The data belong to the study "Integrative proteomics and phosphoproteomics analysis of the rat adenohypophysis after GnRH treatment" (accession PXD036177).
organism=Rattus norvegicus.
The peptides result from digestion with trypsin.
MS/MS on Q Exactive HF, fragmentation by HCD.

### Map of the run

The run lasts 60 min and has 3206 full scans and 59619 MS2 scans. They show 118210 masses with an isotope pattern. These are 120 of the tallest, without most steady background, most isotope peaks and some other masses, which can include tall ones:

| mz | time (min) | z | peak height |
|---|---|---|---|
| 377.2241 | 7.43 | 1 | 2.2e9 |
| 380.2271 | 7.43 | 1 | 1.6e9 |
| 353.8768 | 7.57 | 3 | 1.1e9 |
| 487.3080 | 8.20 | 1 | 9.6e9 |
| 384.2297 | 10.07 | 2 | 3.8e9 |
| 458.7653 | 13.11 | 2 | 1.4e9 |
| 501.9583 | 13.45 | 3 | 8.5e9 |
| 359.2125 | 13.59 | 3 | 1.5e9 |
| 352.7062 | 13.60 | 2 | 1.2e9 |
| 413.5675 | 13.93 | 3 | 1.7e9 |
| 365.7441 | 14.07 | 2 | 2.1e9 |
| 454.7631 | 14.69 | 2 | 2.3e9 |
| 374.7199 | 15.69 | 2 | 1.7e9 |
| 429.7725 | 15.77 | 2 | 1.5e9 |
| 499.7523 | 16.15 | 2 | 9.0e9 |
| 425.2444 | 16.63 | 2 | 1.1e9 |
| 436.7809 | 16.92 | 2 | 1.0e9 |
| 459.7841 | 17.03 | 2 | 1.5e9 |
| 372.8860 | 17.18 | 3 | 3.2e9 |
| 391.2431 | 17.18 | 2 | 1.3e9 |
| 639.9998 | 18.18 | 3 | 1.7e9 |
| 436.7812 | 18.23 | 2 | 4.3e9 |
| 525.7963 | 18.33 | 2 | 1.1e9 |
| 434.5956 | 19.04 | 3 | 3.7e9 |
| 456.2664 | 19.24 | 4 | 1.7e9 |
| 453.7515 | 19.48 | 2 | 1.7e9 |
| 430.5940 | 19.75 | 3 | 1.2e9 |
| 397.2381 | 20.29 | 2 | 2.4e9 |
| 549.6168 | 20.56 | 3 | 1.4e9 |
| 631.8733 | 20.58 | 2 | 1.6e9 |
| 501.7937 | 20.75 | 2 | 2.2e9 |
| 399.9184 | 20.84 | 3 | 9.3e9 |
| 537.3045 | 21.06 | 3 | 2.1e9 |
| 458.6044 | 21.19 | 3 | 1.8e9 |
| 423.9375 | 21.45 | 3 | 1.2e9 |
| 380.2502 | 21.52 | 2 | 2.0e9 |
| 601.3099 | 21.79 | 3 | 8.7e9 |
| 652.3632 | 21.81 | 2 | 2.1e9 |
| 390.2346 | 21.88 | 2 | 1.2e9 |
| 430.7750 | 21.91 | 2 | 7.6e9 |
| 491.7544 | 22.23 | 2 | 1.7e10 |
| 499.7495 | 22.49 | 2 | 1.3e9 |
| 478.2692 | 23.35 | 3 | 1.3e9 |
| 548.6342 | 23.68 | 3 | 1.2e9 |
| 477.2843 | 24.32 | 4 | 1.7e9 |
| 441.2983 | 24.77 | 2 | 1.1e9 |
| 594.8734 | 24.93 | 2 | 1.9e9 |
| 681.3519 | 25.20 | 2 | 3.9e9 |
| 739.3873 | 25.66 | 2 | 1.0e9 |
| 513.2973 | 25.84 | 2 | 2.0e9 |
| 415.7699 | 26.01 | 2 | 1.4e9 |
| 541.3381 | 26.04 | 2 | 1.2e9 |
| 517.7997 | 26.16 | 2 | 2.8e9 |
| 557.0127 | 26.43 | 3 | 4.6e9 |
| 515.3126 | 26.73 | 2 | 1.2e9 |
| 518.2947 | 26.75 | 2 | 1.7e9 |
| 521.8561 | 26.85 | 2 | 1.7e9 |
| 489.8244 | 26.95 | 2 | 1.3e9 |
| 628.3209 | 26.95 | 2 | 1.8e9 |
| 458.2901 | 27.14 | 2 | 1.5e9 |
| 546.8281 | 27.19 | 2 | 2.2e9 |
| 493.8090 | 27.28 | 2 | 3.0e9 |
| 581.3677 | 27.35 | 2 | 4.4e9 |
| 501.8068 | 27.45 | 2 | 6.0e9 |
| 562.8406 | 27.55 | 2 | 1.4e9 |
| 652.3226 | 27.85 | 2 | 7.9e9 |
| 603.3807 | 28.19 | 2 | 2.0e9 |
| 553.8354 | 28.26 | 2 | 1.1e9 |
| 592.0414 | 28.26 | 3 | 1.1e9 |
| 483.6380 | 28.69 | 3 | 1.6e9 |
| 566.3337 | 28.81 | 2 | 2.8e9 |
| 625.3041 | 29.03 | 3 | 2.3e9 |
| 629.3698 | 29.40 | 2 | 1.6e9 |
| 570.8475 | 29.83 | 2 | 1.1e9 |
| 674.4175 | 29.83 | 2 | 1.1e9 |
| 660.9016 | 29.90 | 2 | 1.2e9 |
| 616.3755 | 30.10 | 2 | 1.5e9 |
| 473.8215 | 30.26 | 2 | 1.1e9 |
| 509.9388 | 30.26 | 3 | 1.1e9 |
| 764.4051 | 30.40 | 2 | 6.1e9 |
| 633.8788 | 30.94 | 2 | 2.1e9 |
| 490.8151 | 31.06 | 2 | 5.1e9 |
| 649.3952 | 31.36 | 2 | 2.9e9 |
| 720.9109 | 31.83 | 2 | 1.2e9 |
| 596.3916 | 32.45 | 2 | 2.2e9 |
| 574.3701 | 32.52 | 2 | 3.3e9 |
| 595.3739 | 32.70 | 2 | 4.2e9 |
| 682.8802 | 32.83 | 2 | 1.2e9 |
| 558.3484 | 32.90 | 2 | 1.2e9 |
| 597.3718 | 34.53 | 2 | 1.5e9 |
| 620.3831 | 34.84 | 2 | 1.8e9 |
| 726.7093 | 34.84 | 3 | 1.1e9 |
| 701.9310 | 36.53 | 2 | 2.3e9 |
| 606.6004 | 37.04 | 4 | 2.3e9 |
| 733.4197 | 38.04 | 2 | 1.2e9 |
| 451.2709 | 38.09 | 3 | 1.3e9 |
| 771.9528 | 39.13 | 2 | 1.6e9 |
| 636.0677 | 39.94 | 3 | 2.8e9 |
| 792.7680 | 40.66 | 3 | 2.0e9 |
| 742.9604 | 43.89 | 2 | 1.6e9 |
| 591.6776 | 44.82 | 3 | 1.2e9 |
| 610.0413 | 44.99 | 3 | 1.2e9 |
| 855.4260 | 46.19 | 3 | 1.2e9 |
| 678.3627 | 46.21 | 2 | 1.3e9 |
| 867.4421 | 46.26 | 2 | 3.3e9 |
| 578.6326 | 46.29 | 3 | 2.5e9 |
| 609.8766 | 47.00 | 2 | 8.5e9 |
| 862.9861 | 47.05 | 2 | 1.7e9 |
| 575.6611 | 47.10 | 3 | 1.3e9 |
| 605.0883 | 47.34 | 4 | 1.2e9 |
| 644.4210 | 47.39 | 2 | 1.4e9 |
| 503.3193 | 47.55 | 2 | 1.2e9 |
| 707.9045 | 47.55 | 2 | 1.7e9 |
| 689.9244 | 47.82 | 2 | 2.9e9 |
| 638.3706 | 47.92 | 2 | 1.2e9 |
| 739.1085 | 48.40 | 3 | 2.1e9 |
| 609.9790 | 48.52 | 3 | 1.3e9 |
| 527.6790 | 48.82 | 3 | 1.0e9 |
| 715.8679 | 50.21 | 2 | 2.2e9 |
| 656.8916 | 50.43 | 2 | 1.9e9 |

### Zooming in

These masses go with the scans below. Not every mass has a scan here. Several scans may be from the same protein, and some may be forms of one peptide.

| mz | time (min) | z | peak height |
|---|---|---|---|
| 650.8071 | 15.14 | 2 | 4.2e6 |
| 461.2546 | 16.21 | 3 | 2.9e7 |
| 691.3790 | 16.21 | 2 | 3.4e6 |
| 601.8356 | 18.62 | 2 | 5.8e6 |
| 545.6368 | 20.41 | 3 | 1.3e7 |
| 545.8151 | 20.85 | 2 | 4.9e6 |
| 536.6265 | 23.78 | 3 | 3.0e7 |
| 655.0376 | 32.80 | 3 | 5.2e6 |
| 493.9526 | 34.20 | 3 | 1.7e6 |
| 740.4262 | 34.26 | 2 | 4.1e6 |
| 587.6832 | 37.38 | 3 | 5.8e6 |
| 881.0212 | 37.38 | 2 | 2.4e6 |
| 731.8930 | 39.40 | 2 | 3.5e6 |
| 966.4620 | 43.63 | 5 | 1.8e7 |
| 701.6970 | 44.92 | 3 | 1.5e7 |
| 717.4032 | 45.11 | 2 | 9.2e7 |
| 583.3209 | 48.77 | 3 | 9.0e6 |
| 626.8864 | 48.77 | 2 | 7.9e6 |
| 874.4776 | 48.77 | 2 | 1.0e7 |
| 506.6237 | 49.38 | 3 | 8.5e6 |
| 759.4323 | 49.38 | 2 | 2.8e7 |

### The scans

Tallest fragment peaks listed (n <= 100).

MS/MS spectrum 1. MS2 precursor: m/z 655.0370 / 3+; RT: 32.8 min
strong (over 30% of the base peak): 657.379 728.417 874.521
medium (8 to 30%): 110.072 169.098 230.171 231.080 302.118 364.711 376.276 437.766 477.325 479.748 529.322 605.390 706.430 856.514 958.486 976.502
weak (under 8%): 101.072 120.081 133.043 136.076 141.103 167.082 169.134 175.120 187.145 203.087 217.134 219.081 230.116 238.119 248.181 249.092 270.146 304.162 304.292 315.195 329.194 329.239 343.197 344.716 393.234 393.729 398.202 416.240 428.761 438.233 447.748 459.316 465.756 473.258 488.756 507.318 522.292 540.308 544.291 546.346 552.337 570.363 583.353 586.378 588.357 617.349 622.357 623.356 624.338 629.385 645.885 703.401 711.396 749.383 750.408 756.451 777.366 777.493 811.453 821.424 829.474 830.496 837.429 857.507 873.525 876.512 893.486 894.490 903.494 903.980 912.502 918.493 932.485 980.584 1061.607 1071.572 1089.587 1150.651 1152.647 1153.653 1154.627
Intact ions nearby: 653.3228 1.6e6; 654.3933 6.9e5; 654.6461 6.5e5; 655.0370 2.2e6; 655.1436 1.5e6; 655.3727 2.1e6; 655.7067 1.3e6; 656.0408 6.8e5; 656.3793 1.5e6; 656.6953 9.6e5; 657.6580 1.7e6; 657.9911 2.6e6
Identified fragments:
376.28 y1 +K[+229.1629]
477.33 y2 +T
605.39 y3 +Q
706.43 y4 +T
874.52 y6 +PA
437.77 y6^2+
416.24 b2 +[+229.1629]-AD
529.32 b3 +L
657.38 b4 +Q
728.42 b5 +A
976.50 b7 +M[+15.9949]T
1089.59 b8 +I
459.32 y2-18
588.36 y3-17
344.72 y4-18^2+
856.51 y6-18
857.51 y6-17
428.76 y6-18^2+
711.40 b5-17
811.45 b6-64
912.50 b7-64
958.49 b7-18
1071.57 b8-18
629.39 a4
141.10 internal-PA-28
169.10 internal-PA
219.08 internal-AM[+15.9949]
230.12 internal-TQ
231.08 internal-M[+15.9949]T-18
249.09 internal-M[+15.9949]T
270.15 internal-PAT
398.20 internal-PATQ
101.07 Imm-Q
230.17 intact tag
Possible identities:
* [+229.1629]-ADLQAM[+15.9949]TIPATQTK[+229.1629] (confidence 0.99)
Protein: Melanoma-associated antigen D1 (Maged2, Q9EPI7)

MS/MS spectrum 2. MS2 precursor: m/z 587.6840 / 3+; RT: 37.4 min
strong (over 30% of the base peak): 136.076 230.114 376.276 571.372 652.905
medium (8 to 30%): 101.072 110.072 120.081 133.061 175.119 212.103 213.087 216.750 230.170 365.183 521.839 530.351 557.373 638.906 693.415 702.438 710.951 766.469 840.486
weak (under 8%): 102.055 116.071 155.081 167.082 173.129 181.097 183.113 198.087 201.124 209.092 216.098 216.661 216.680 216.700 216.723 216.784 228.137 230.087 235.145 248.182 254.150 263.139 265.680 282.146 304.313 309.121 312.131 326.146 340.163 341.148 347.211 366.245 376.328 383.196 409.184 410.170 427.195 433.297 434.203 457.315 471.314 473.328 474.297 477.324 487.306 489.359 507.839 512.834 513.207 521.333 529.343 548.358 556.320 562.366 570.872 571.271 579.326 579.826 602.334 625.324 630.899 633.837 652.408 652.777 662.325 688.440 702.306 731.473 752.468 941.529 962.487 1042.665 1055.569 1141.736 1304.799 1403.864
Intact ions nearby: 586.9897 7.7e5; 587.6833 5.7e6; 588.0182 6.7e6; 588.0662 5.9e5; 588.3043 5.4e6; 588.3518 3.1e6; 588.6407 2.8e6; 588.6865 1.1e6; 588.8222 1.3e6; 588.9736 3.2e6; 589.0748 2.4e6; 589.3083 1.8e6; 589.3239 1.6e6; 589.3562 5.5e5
Identified fragments:
133.06 y1 +N
230.11 y2 +P
366.25 b3^2+ +[+229.1629]-SGK[+229.1629]
471.31 b5^2+ +PL
1042.67 b6 +T
521.84 b6^2+
1141.74 b7 +V
571.37 b7^2+
1304.80 b8 +Y
652.91 b8^2+
1403.86 b9 +V
702.44 b9^2+
766.47 b10^2+ +Q
212.10 y2-18
213.09 y2-17
340.16 y3-18
341.15 y3-17
512.83 b6-18^2+
562.37 b7-18^2+
173.13 internal-TV-28
183.11 internal-TV-18
201.12 internal-TV
235.15 internal-VY-28
263.14 internal-VY
101.07 Imm-Q
136.08 Imm-Y
230.17 intact tag
Possible identities:
* [+229.1629]-SGK[+229.1629]PLTVYVQPN (confidence 0.99)
Protein: Glutamyl aminopeptidase (Enpep, P50123)

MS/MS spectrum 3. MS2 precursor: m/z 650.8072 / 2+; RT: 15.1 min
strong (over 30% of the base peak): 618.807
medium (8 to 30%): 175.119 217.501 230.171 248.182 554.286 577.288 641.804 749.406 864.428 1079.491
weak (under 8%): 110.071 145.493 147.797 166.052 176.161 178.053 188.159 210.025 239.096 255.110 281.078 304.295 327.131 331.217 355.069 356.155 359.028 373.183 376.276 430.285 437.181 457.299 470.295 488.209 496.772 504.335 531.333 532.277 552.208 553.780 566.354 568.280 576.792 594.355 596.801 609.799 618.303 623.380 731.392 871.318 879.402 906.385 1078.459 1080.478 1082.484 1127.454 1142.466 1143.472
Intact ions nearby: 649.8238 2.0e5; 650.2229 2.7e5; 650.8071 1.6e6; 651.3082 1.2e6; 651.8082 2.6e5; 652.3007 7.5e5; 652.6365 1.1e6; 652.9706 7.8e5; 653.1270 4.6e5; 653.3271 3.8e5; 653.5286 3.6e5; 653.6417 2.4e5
Identified fragments:
166.05 y1 +M[+15.9949]
281.08 y2 +D
437.18 y3 +R
552.21 y4 +D
871.32 y6 +TW[+31.9898]
331.22 b1 +[+229.1629]-T
430.29 b2 +V
531.33 b3 +T
749.41 b4 +W[+31.9898]
864.43 b5 +D
568.28 b7^2+ +RD
373.18 y3-64
488.21 y4-64
906.39 y7-64
731.39 b4-18
618.81 precursor-64^2+
641.80 precursor-18^2+
230.17 intact tag
Possible identities:
* [+229.1629]-TVTW[+31.9898]DRDM[+15.9949] (confidence 0.90)
Protein: Beta-2-microglobulin (B2m, P07151)

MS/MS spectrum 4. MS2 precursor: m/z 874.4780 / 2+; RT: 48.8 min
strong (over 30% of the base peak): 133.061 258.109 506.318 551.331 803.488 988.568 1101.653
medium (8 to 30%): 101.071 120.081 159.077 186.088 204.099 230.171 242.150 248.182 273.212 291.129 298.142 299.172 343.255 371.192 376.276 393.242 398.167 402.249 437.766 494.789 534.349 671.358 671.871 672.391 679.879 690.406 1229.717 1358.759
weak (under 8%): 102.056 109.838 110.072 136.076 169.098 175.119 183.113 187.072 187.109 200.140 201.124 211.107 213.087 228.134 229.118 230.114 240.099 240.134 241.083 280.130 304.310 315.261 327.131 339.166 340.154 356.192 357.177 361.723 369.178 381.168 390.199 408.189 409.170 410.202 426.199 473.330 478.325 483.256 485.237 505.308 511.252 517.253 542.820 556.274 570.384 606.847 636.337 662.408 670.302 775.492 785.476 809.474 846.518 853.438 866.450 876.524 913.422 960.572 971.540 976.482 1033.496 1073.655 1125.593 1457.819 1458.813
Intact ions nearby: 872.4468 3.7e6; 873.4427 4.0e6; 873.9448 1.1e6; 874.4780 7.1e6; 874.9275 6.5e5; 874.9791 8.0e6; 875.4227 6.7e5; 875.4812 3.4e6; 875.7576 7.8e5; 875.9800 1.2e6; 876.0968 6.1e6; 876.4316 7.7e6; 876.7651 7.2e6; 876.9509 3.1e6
Identified fragments:
133.06 y1 +N
204.10 y2 +A
291.13 y3 +S
390.20 y4 +V
343.26 b1 +[+229.1629]-L
506.32 b2 +Y
690.41 b4 +PS
803.49 b5 +L
988.57 b7 +AN
1101.65 b8 +I
1229.72 b9 +Q
1358.76 b10 +E
1457.82 b11 +V
186.09 y2-18
187.07 y2-17
672.39 b4-18
785.48 b5-18
971.54 b7-17
315.26 a1
478.33 a2
662.41 a4
775.49 a5
960.57 a7
1073.66 a8
159.08 internal-SA
169.10 internal-VS-18
183.11 internal-SL-18
187.11 internal-VS
200.14 internal-NI-28
201.12 internal-SL
211.11 internal-EV-18
228.13 internal-NI
229.12 internal-EV
230.11 internal-QE-28
240.10 internal-QE-18
242.15 internal-IQ
258.11 internal-QE
299.17 internal-LAN
339.17 internal-QEV-18
356.19 internal-NIQ
357.18 internal-QEV
371.19 internal-IQE
483.26 internal-PSLAN
485.24 internal-NIQE
101.07 Imm-Q
102.06 Imm-E
136.08 Imm-Y
230.17 intact tag
1458.81 b11 isotope
Possible identities:
* [+229.1629]-LYPSLANIQEVSAN (confidence 0.99)
Protein: Malic enzyme (Me2, A0A0G2K502)

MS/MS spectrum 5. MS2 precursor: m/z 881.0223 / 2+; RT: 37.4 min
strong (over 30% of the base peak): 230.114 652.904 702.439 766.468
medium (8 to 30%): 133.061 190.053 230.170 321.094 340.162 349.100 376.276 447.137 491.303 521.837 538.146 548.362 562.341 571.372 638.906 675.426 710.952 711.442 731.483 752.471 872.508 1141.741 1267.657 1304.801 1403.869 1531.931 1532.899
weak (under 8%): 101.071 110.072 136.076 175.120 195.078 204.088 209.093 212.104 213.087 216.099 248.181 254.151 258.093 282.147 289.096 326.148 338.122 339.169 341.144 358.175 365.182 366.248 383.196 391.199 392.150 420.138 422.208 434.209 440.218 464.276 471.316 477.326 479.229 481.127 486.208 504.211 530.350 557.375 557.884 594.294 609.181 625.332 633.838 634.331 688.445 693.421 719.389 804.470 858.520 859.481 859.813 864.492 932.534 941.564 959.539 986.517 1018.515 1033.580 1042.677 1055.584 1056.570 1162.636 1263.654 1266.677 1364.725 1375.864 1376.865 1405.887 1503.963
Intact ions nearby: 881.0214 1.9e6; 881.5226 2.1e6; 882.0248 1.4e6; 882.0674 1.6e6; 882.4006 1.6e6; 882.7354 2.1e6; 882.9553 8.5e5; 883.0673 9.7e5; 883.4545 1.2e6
Same neutral mass as scan 2, at another charge and at about the same time. The peaks in common include scan 2's b7^2+, b8, b8^2+, b9, b9^2+, b10^2+, y1 and y2.
Identified fragments:
133.06 y1 +N
230.11 y2 +P
358.18 y3 +Q
731.48 b3 +[+229.1629]-SGK[+229.1629]
1042.68 b6 +PLT
521.84 b6^2+
1141.74 b7 +V
571.37 b7^2+
1304.80 b8 +Y
652.90 b8^2+
1403.87 b9 +V
702.44 b9^2+
1531.93 b10 +Q
766.47 b10^2+
212.10 y2-18
213.09 y2-17
340.16 y3-18
341.14 y3-17
440.22 y4-17
872.51 precursor-17^2+
391.20 internal-YVQ
101.07 Imm-Q
136.08 Imm-Y
230.17 intact tag
Possible identities:
* [+229.1629]-SGK[+229.1629]PLTVYVQPN (confidence 0.99)
Protein: Glutamyl aminopeptidase (Enpep, P50123)

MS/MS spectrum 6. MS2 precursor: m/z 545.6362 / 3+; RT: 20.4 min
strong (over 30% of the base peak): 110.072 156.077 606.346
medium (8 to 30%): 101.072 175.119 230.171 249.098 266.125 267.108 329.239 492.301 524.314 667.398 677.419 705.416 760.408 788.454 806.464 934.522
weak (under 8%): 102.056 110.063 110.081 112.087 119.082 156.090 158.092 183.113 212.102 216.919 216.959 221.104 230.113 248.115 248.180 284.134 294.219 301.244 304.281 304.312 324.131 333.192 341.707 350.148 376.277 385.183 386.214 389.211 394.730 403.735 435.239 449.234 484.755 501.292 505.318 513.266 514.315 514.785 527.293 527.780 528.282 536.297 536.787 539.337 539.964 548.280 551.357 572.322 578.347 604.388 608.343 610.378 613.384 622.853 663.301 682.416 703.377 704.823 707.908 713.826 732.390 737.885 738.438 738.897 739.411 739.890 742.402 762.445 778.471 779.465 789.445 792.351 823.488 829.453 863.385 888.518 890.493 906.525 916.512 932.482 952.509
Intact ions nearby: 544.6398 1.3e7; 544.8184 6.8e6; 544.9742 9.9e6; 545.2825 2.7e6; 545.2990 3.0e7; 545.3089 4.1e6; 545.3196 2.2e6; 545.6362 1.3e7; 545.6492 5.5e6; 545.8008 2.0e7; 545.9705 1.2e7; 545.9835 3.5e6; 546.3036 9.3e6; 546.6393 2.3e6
Identified fragments:
376.28 y1 +K[+229.1629]
539.34 y2 +Y
610.38 y3 +A
667.40 y4 +G
738.44 y5 +A
703.38 b5
760.41 b6 +G
449.23 b7^2+ +H
484.76 b8^2+ +A
513.27 b9^2+ +G
742.40 b6-18
539.96 precursor-17^3+
110.07 Imm-H
230.17 intact tag
Possible identities:
* [+229.1629]-DLTGSGHAGAYK[+229.1629] (confidence 0.99)
Protein: D-glutamate cyclase, mitochondrial (Dglucy, D4A9W3)
Probable second peptide in the scan: [+229.1629]-VANVSAAEDSASQR/3 at m/z 545.28, with y1 175.12, y5 548.28, b4 613.38, y7 792.35, y8 863.39

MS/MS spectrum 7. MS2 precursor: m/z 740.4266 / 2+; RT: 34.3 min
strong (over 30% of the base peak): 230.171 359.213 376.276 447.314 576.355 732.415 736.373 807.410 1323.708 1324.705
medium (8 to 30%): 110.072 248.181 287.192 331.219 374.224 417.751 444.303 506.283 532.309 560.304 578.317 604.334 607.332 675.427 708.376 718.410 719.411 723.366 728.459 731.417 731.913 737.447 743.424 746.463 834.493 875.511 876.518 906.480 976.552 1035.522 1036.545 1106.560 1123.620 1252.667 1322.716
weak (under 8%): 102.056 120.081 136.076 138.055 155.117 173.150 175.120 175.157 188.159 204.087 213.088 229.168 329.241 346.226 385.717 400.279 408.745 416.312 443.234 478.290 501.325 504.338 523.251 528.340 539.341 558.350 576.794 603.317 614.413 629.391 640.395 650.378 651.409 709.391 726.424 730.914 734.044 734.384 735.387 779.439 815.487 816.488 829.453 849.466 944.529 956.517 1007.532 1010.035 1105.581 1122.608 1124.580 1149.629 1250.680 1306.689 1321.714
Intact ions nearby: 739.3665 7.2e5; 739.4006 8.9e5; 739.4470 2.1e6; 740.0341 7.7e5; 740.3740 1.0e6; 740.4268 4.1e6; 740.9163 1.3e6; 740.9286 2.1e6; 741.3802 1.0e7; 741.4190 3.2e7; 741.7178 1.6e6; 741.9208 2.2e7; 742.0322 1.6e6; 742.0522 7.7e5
Identified fragments:
376.28 y1 +K[+229.1629]
504.34 y2 +Q
651.41 y3 +F
876.52 y5 +PQ
1036.55 y6 +C[+57.0215]
1149.63 y7 +I
331.22 b1 +[+229.1629]-T
444.30 b2 +I
604.33 b3 +C[+57.0215]
829.45 b5 +PQ
416.31 a2
731.42 precursor-18^2+
731.91 precursor-17^2+
120.08 Imm-F
230.17 intact tag
Possible identities:
* [+229.1629]-TIC[+57.0215]PQFQK[+229.1629] (confidence 0.95)
Protein: D-glutamate cyclase, mitochondrial (Dglucy, D4A9W3)
Probable second peptide in the scan: [+229.1629]-EFTEAVEAK[+229.1629]/2 at m/z 741.42, with y2 447.31, b2 506.28, y3 576.36, b3 607.33, y4 675.43, b4 736.37, y5 746.46, b5 807.41, y6 875.51, b6 906.48, y7 976.55, b7 1035.52, b8 1106.56, y8 1123.62

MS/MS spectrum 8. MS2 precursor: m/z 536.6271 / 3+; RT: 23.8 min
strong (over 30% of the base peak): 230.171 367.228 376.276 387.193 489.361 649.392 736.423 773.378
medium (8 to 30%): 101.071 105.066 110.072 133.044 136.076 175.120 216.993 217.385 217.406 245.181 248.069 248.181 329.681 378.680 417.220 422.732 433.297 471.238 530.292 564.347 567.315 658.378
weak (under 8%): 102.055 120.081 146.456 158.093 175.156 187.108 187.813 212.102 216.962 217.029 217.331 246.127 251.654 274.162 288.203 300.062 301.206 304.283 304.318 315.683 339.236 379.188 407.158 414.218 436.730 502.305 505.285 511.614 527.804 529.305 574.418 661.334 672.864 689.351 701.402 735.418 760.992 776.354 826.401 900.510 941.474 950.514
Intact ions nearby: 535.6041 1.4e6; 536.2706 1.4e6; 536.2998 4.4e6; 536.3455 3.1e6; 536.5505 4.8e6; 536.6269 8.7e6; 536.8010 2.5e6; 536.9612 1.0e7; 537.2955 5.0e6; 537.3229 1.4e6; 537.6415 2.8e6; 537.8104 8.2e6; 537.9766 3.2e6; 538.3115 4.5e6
Identified fragments:
376.28 y1 +K[+229.1629]
489.36 y2 +L
245.18 y2^2+
649.39 y3 +C[+57.0215]
736.42 y4 +S
950.51 y6 +DV
367.23 b1 +[+229.1629]-H
530.29 b2 +Y
329.68 b3^2+ +Q
773.38 b4 +D
387.19 b4^2+
436.73 b5^2+ +V
378.68 b4-17^2+
941.47 b6-18
471.24 b6-18^2+
339.24 a1
502.31 a2
187.11 internal-VS
248.07 internal-SC[+57.0215]
407.16 internal-YQD
101.07 Imm-Q
110.07 Imm-H
133.04 Imm-C(cam)
136.08 Imm-Y
230.17 intact tag
Possible identities:
* [+229.1629]-HYQDVSC[+57.0215]LK[+229.1629] (confidence 0.99)
Protein: WD repeat-containing protein 18 (Wdr18, Q499N3)

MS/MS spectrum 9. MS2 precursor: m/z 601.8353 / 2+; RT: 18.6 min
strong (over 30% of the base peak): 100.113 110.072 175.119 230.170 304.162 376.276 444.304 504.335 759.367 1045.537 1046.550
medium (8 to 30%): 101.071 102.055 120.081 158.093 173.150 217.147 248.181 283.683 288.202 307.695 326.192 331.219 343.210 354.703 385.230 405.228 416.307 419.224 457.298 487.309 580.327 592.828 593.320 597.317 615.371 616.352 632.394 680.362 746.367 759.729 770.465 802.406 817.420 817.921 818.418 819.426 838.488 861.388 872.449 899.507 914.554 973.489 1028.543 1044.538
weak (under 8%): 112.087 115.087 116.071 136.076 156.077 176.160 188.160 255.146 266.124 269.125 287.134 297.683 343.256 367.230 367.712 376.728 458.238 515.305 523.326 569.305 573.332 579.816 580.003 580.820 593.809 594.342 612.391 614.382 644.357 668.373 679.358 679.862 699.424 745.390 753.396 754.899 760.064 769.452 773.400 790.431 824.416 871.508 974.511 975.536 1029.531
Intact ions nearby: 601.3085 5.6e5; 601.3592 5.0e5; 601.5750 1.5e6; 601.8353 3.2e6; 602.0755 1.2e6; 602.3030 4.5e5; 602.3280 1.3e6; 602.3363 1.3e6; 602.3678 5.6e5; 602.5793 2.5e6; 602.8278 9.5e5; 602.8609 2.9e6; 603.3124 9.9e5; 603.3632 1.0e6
Identified fragments:
175.12 y1 +R
304.16 y2 +E
759.37 y7
872.45 y8 +L
331.22 b1 +[+229.1629]-T
444.30 b2 +L
612.39 b4 +PA
699.42 b5 +S
770.47 b6 +A
899.51 b7 +E
1028.54 b8 +E
158.09 y1-17
287.13 y2-17
416.31 a2
871.51 a7
592.83 precursor-18^2+
593.32 precursor-17^2+
102.06 Imm-E
112.09 Imm-R-17
230.17 intact tag
Possible identities:
* [+229.1629]-TLPASAEER (confidence 0.85)
Protein: Family with sequence similarity 83, member H (Fam83h, A0A0G2K8J4)

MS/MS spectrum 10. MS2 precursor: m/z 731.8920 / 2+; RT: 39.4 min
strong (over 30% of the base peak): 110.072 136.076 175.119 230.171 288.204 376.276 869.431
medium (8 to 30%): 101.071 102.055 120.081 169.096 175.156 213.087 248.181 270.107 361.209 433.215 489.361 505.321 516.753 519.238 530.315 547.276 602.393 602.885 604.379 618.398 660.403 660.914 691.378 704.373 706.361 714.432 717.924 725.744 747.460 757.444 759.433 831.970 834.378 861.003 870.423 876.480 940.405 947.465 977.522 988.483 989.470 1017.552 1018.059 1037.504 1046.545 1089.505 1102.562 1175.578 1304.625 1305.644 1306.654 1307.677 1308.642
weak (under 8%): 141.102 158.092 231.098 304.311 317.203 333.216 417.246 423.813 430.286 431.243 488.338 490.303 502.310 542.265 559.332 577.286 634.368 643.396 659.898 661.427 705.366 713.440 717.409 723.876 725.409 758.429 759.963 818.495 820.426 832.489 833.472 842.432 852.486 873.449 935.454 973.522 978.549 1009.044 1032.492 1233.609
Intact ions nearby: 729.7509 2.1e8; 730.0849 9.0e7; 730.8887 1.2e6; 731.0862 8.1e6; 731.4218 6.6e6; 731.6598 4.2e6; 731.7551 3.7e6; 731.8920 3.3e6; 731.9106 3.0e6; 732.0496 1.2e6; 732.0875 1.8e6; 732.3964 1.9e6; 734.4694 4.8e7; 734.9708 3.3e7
Identified fragments:
175.12 y1 +R
288.20 y2 +L
417.25 y3 +E
757.44 y6 +QLV
1102.56 y9 +SEE
361.21 b1 +[+229.1629]-M
577.29 b3 +SE
834.38 b5 +EQ
947.47 b6 +L
1046.55 b7 +V
1175.58 b8 +E
158.09 y1-17
333.22 a1
101.07 Imm-Q
102.06 Imm-E
230.17 intact tag
Possible identities:
* [+229.1629]-MSEEQLVELR (confidence 0.90)
Protein: Spermatogenesis associated, serine-rich 2 (Spats2, A0A8I6ANK6)

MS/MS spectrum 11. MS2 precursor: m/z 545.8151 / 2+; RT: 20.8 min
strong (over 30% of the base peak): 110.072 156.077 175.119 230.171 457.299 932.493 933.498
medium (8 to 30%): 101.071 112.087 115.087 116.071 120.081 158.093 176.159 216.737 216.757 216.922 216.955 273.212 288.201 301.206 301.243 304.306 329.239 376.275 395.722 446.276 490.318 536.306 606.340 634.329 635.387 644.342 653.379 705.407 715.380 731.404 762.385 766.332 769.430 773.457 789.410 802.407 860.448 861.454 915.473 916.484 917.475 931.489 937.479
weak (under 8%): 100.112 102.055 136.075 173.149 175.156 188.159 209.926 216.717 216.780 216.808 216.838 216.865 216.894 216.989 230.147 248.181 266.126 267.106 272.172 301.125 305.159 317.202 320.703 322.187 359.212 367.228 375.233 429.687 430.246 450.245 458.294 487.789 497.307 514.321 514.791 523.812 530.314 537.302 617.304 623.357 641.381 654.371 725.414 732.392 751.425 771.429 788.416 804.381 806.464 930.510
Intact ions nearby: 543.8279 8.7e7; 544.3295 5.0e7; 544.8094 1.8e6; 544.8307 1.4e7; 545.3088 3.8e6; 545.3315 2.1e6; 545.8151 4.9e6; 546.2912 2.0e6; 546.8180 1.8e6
Identified fragments:
175.12 y1 +R
322.19 y2 +F
450.25 y3 +Q
634.33 y5 +PS
762.39 y6 +Q
329.24 b1 +[+229.1629]-V
457.30 b2 +Q
641.38 b4 +PS
769.43 b5 +Q
158.09 y1-17
305.16 y2-17
617.30 y5-17
751.43 b5-18
301.24 a1
537.30 precursor-17^2+
101.07 Imm-Q
112.09 Imm-R-17
120.08 Imm-F
230.17 intact tag
Possible identities:
* [+229.1629]-VQPSQFR (confidence 0.90)
Protein: FERRY endosomal RAB5 effector complex subunit 3 (Ferry3, D4A770)

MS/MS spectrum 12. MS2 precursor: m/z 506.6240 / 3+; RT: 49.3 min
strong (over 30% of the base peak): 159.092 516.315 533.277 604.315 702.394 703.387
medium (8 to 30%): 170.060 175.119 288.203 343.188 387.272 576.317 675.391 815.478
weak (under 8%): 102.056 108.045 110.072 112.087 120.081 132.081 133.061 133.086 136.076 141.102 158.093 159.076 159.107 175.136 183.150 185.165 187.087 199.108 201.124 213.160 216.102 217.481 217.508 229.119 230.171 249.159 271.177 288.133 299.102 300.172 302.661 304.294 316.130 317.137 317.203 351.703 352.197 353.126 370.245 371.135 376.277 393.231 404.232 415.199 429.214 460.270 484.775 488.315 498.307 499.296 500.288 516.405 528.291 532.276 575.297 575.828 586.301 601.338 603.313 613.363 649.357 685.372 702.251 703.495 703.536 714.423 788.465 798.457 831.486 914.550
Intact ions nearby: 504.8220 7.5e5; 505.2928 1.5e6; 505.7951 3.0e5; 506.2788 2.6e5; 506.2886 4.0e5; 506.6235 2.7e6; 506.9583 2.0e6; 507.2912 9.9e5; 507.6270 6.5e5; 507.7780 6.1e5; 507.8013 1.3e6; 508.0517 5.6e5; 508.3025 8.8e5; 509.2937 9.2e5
Identified fragments:
175.12 y1 +R
288.20 y2 +L
387.27 y3 +V
516.32 y4 +E
702.39 y5 +W
351.70 y5^2+
815.48 y6 +I
914.55 y7 +V
601.34 y10^2+ +SEA
317.20 b1 +[+229.1629]-S
404.23 b2 +S
533.28 b3 +E
604.32 b4 +A
703.39 b5 +V
158.09 y1-17
271.18 y2-17
370.25 y3-17
498.31 y4-18
343.19 y5-17^2+
586.30 b4-18
685.37 b5-18
798.46 b6-18
576.32 a4
675.39 a5
185.17 internal-VI-28
201.12 internal-EV-28
213.16 internal-VI
229.12 internal-EV
288.13 internal-WE-28
300.17 internal-IW
316.13 internal-WE
415.20 internal-WEV
429.21 internal-IWE
102.06 Imm-E
112.09 Imm-R-17
159.09 Imm-W
230.17 intact tag
Possible identities:
* [+229.1629]-SSEAVIWEVLR (confidence 0.99)
Protein: Melanoma-associated antigen D1 (Maged2, Q9EPI7)

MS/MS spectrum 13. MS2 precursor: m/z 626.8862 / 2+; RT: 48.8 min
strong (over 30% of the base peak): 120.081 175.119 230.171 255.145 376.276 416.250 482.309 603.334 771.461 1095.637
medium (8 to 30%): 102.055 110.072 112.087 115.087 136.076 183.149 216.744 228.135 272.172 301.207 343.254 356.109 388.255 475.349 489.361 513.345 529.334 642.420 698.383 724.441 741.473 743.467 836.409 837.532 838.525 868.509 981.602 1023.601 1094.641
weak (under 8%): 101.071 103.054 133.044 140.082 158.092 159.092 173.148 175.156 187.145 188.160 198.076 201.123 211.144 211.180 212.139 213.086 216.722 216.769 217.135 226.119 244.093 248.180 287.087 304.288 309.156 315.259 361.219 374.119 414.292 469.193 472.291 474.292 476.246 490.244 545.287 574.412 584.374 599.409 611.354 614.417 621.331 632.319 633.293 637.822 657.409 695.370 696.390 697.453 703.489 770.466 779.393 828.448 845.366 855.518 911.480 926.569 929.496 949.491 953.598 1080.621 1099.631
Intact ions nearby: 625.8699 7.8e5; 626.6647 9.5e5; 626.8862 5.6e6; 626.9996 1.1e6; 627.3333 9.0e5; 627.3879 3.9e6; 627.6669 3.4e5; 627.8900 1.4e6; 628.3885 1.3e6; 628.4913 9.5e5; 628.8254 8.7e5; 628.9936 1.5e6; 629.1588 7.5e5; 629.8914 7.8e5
Identified fragments:
175.12 y1 +R
272.17 y2 +P
482.31 y4 +PI
611.35 y5 +E
724.44 y6 +L
837.53 y7 +L
416.25 b1 +[+229.1629]-W
529.33 b2 +L
642.42 b3 +L
771.46 b4 +E
868.51 b5 +P
981.60 b6 +I
158.09 y1-17
255.15 y2-17
388.26 a1
614.42 a3
743.47 a4
953.60 a6
102.06 Imm-E
112.09 Imm-R-17
159.09 Imm-W
230.17 intact tag
Possible identities:
* [+229.1629]-WLLEPIPR (confidence 0.99)
Protein: Endothelium and lymphocyte associated ASCH domain 2 (Eola2, D3ZPT1)

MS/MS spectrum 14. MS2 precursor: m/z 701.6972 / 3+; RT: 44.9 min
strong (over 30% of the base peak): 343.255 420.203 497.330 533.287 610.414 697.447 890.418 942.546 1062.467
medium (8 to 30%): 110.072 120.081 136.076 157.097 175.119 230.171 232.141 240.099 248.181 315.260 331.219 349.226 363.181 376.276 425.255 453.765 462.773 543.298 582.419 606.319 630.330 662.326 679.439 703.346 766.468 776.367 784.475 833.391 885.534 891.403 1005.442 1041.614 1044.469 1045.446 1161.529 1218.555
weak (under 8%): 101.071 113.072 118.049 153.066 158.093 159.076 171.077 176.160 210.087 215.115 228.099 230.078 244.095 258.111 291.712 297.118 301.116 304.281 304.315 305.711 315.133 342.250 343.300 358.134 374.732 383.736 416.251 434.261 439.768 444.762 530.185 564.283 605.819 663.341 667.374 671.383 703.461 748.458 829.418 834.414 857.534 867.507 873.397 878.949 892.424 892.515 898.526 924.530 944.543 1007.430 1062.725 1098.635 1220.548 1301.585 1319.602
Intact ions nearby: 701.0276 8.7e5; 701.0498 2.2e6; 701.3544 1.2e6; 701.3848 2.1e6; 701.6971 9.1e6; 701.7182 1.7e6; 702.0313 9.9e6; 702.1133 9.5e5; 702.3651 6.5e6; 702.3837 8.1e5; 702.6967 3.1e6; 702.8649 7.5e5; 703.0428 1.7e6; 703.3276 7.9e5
Identified fragments:
175.12 y1 +R
232.14 y2 +G
363.18 y3 +M
420.20 y4 +G
533.29 y5 +L
662.33 y6 +E
776.37 y7 +N
833.39 y8 +G
890.42 y9 +G
1005.44 y10 +D
1062.47 y11 +G
1161.53 y12 +V
1218.56 y13 +G
1319.60 y14 +T
343.26 b1 +[+229.1629]-I
497.33 b3 +PG
610.41 b4 +I
697.45 b5 +S
784.48 b6 +S
942.55 b8 +TG
1041.61 b9 +V
1098.64 b10 +G
158.09 y1-17
215.12 y2-17
873.40 y9-17
1045.45 y11-17
1301.59 y14-18
679.44 b5-18
766.47 b6-18
867.51 b7-18
924.53 b8-18
315.26 a1
582.42 a4
157.10 internal-GV
159.08 internal-TG
230.08 internal-GDG
244.10 internal-NE
301.12 internal-GNE
358.13 internal-GGNE
230.17 intact tag
Possible identities:
* [+229.1629]-IPGISSTGVGDGGNELGMGR (confidence 0.99)
Protein: D-glutamate cyclase, mitochondrial (Dglucy, D4A9W3)

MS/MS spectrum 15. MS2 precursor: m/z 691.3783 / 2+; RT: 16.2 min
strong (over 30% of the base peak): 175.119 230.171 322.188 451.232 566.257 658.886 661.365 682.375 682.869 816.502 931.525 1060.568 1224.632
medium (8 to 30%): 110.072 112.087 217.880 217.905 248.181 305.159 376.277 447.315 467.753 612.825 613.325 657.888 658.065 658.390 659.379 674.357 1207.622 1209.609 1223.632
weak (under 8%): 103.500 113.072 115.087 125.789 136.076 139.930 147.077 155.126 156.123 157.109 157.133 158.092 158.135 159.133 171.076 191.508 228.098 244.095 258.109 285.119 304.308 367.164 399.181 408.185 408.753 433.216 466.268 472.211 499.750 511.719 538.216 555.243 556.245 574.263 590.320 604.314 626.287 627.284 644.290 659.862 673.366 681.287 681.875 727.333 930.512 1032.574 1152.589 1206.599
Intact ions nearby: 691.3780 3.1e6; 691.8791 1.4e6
Identified fragments:
175.12 y1 +R
322.19 y2 +F
451.23 y3 +E
566.26 y4 +D
681.29 y5 +D
816.50 b3 +[+229.1629]-NK[+229.1629]D
931.53 b4 +D
466.27 b4^2+
1060.57 b5 +E
157.11 y1-18
158.09 y1-17
305.16 y2-17
433.22 y3-18
1032.57 a5
682.38 precursor-18^2+
682.87 precursor-17^2+
112.09 Imm-R-17
230.17 intact tag
Possible identities:
* [+229.1629]-NK[+229.1629]DDEFR (confidence 0.98)
Protein: GDP-Man:Man(3)GlcNAc(2)-PP-Dol alpha-1,2-mannosyltransferase (Alg11, A6IW88)

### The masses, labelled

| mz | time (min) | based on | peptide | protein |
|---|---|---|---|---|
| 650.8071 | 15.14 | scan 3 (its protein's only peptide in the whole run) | [+229.1629]-TVTW[+31.9898]DRDM[+15.9949] | B2m (rests on one peptide) |
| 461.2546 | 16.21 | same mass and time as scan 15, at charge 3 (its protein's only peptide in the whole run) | [+229.1629]-NK[+229.1629]DDEFR | Alg11 (rests on one peptide) |
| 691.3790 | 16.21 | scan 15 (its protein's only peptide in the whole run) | [+229.1629]-NK[+229.1629]DDEFR | Alg11 (rests on one peptide) |
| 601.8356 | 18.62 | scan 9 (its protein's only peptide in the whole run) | [+229.1629]-TLPASAEER | Fam83h (rests on one peptide) |
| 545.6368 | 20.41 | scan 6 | [+229.1629]-DLTGSGHAGAYK[+229.1629] | Dglucy |
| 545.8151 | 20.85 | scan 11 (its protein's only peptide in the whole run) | [+229.1629]-VQPSQFR | Ferry3 (rests on one peptide) |
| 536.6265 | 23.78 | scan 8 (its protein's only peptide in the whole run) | [+229.1629]-HYQDVSC[+57.0215]LK[+229.1629] | Wdr18 (rests on one peptide) |
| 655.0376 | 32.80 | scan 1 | [+229.1629]-ADLQAM[+15.9949]TIPATQTK[+229.1629] | Maged2 |
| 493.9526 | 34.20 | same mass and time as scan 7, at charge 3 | [+229.1629]-TIC[+57.0215]PQFQK[+229.1629] | Dglucy |
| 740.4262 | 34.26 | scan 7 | [+229.1629]-TIC[+57.0215]PQFQK[+229.1629] | Dglucy |
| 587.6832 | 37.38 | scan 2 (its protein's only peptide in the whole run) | [+229.1629]-SGK[+229.1629]PLTVYVQPN | Enpep (rests on one peptide) |
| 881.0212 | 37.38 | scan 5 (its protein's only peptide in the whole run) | [+229.1629]-SGK[+229.1629]PLTVYVQPN | Enpep (rests on one peptide) |
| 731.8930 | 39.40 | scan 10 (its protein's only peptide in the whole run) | [+229.1629]-MSEEQLVELR | Spats2 (rests on one peptide) |
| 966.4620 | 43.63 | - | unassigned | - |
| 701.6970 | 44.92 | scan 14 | [+229.1629]-IPGISSTGVGDGGNELGMGR | Dglucy |
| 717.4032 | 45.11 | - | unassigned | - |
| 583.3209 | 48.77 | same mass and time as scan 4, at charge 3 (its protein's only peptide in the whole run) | [+229.1629]-LYPSLANIQEVSAN | Me2 (rests on one peptide) |
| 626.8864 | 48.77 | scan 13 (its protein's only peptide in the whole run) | [+229.1629]-WLLEPIPR | Eola2 (rests on one peptide) |
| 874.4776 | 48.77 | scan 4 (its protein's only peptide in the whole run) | [+229.1629]-LYPSLANIQEVSAN | Me2 (rests on one peptide) |
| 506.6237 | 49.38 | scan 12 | [+229.1629]-SSEAVIWEVLR | Maged2 |
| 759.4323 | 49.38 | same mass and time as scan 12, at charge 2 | [+229.1629]-SSEAVIWEVLR | Maged2 |

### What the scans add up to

- Scans 1 and 12: 2 peptides of Melanoma-associated antigen D1 (Maged2, Q9EPI7). These scans cover residues 111-124 and 386-396 of its 618 residues.
- Scans 6, 7 and 14: 3 peptides of D-glutamate cyclase, mitochondrial (Dglucy, D4A9W3). These scans cover residues 99-106, 153-164 and 486-505 of its 632 residues.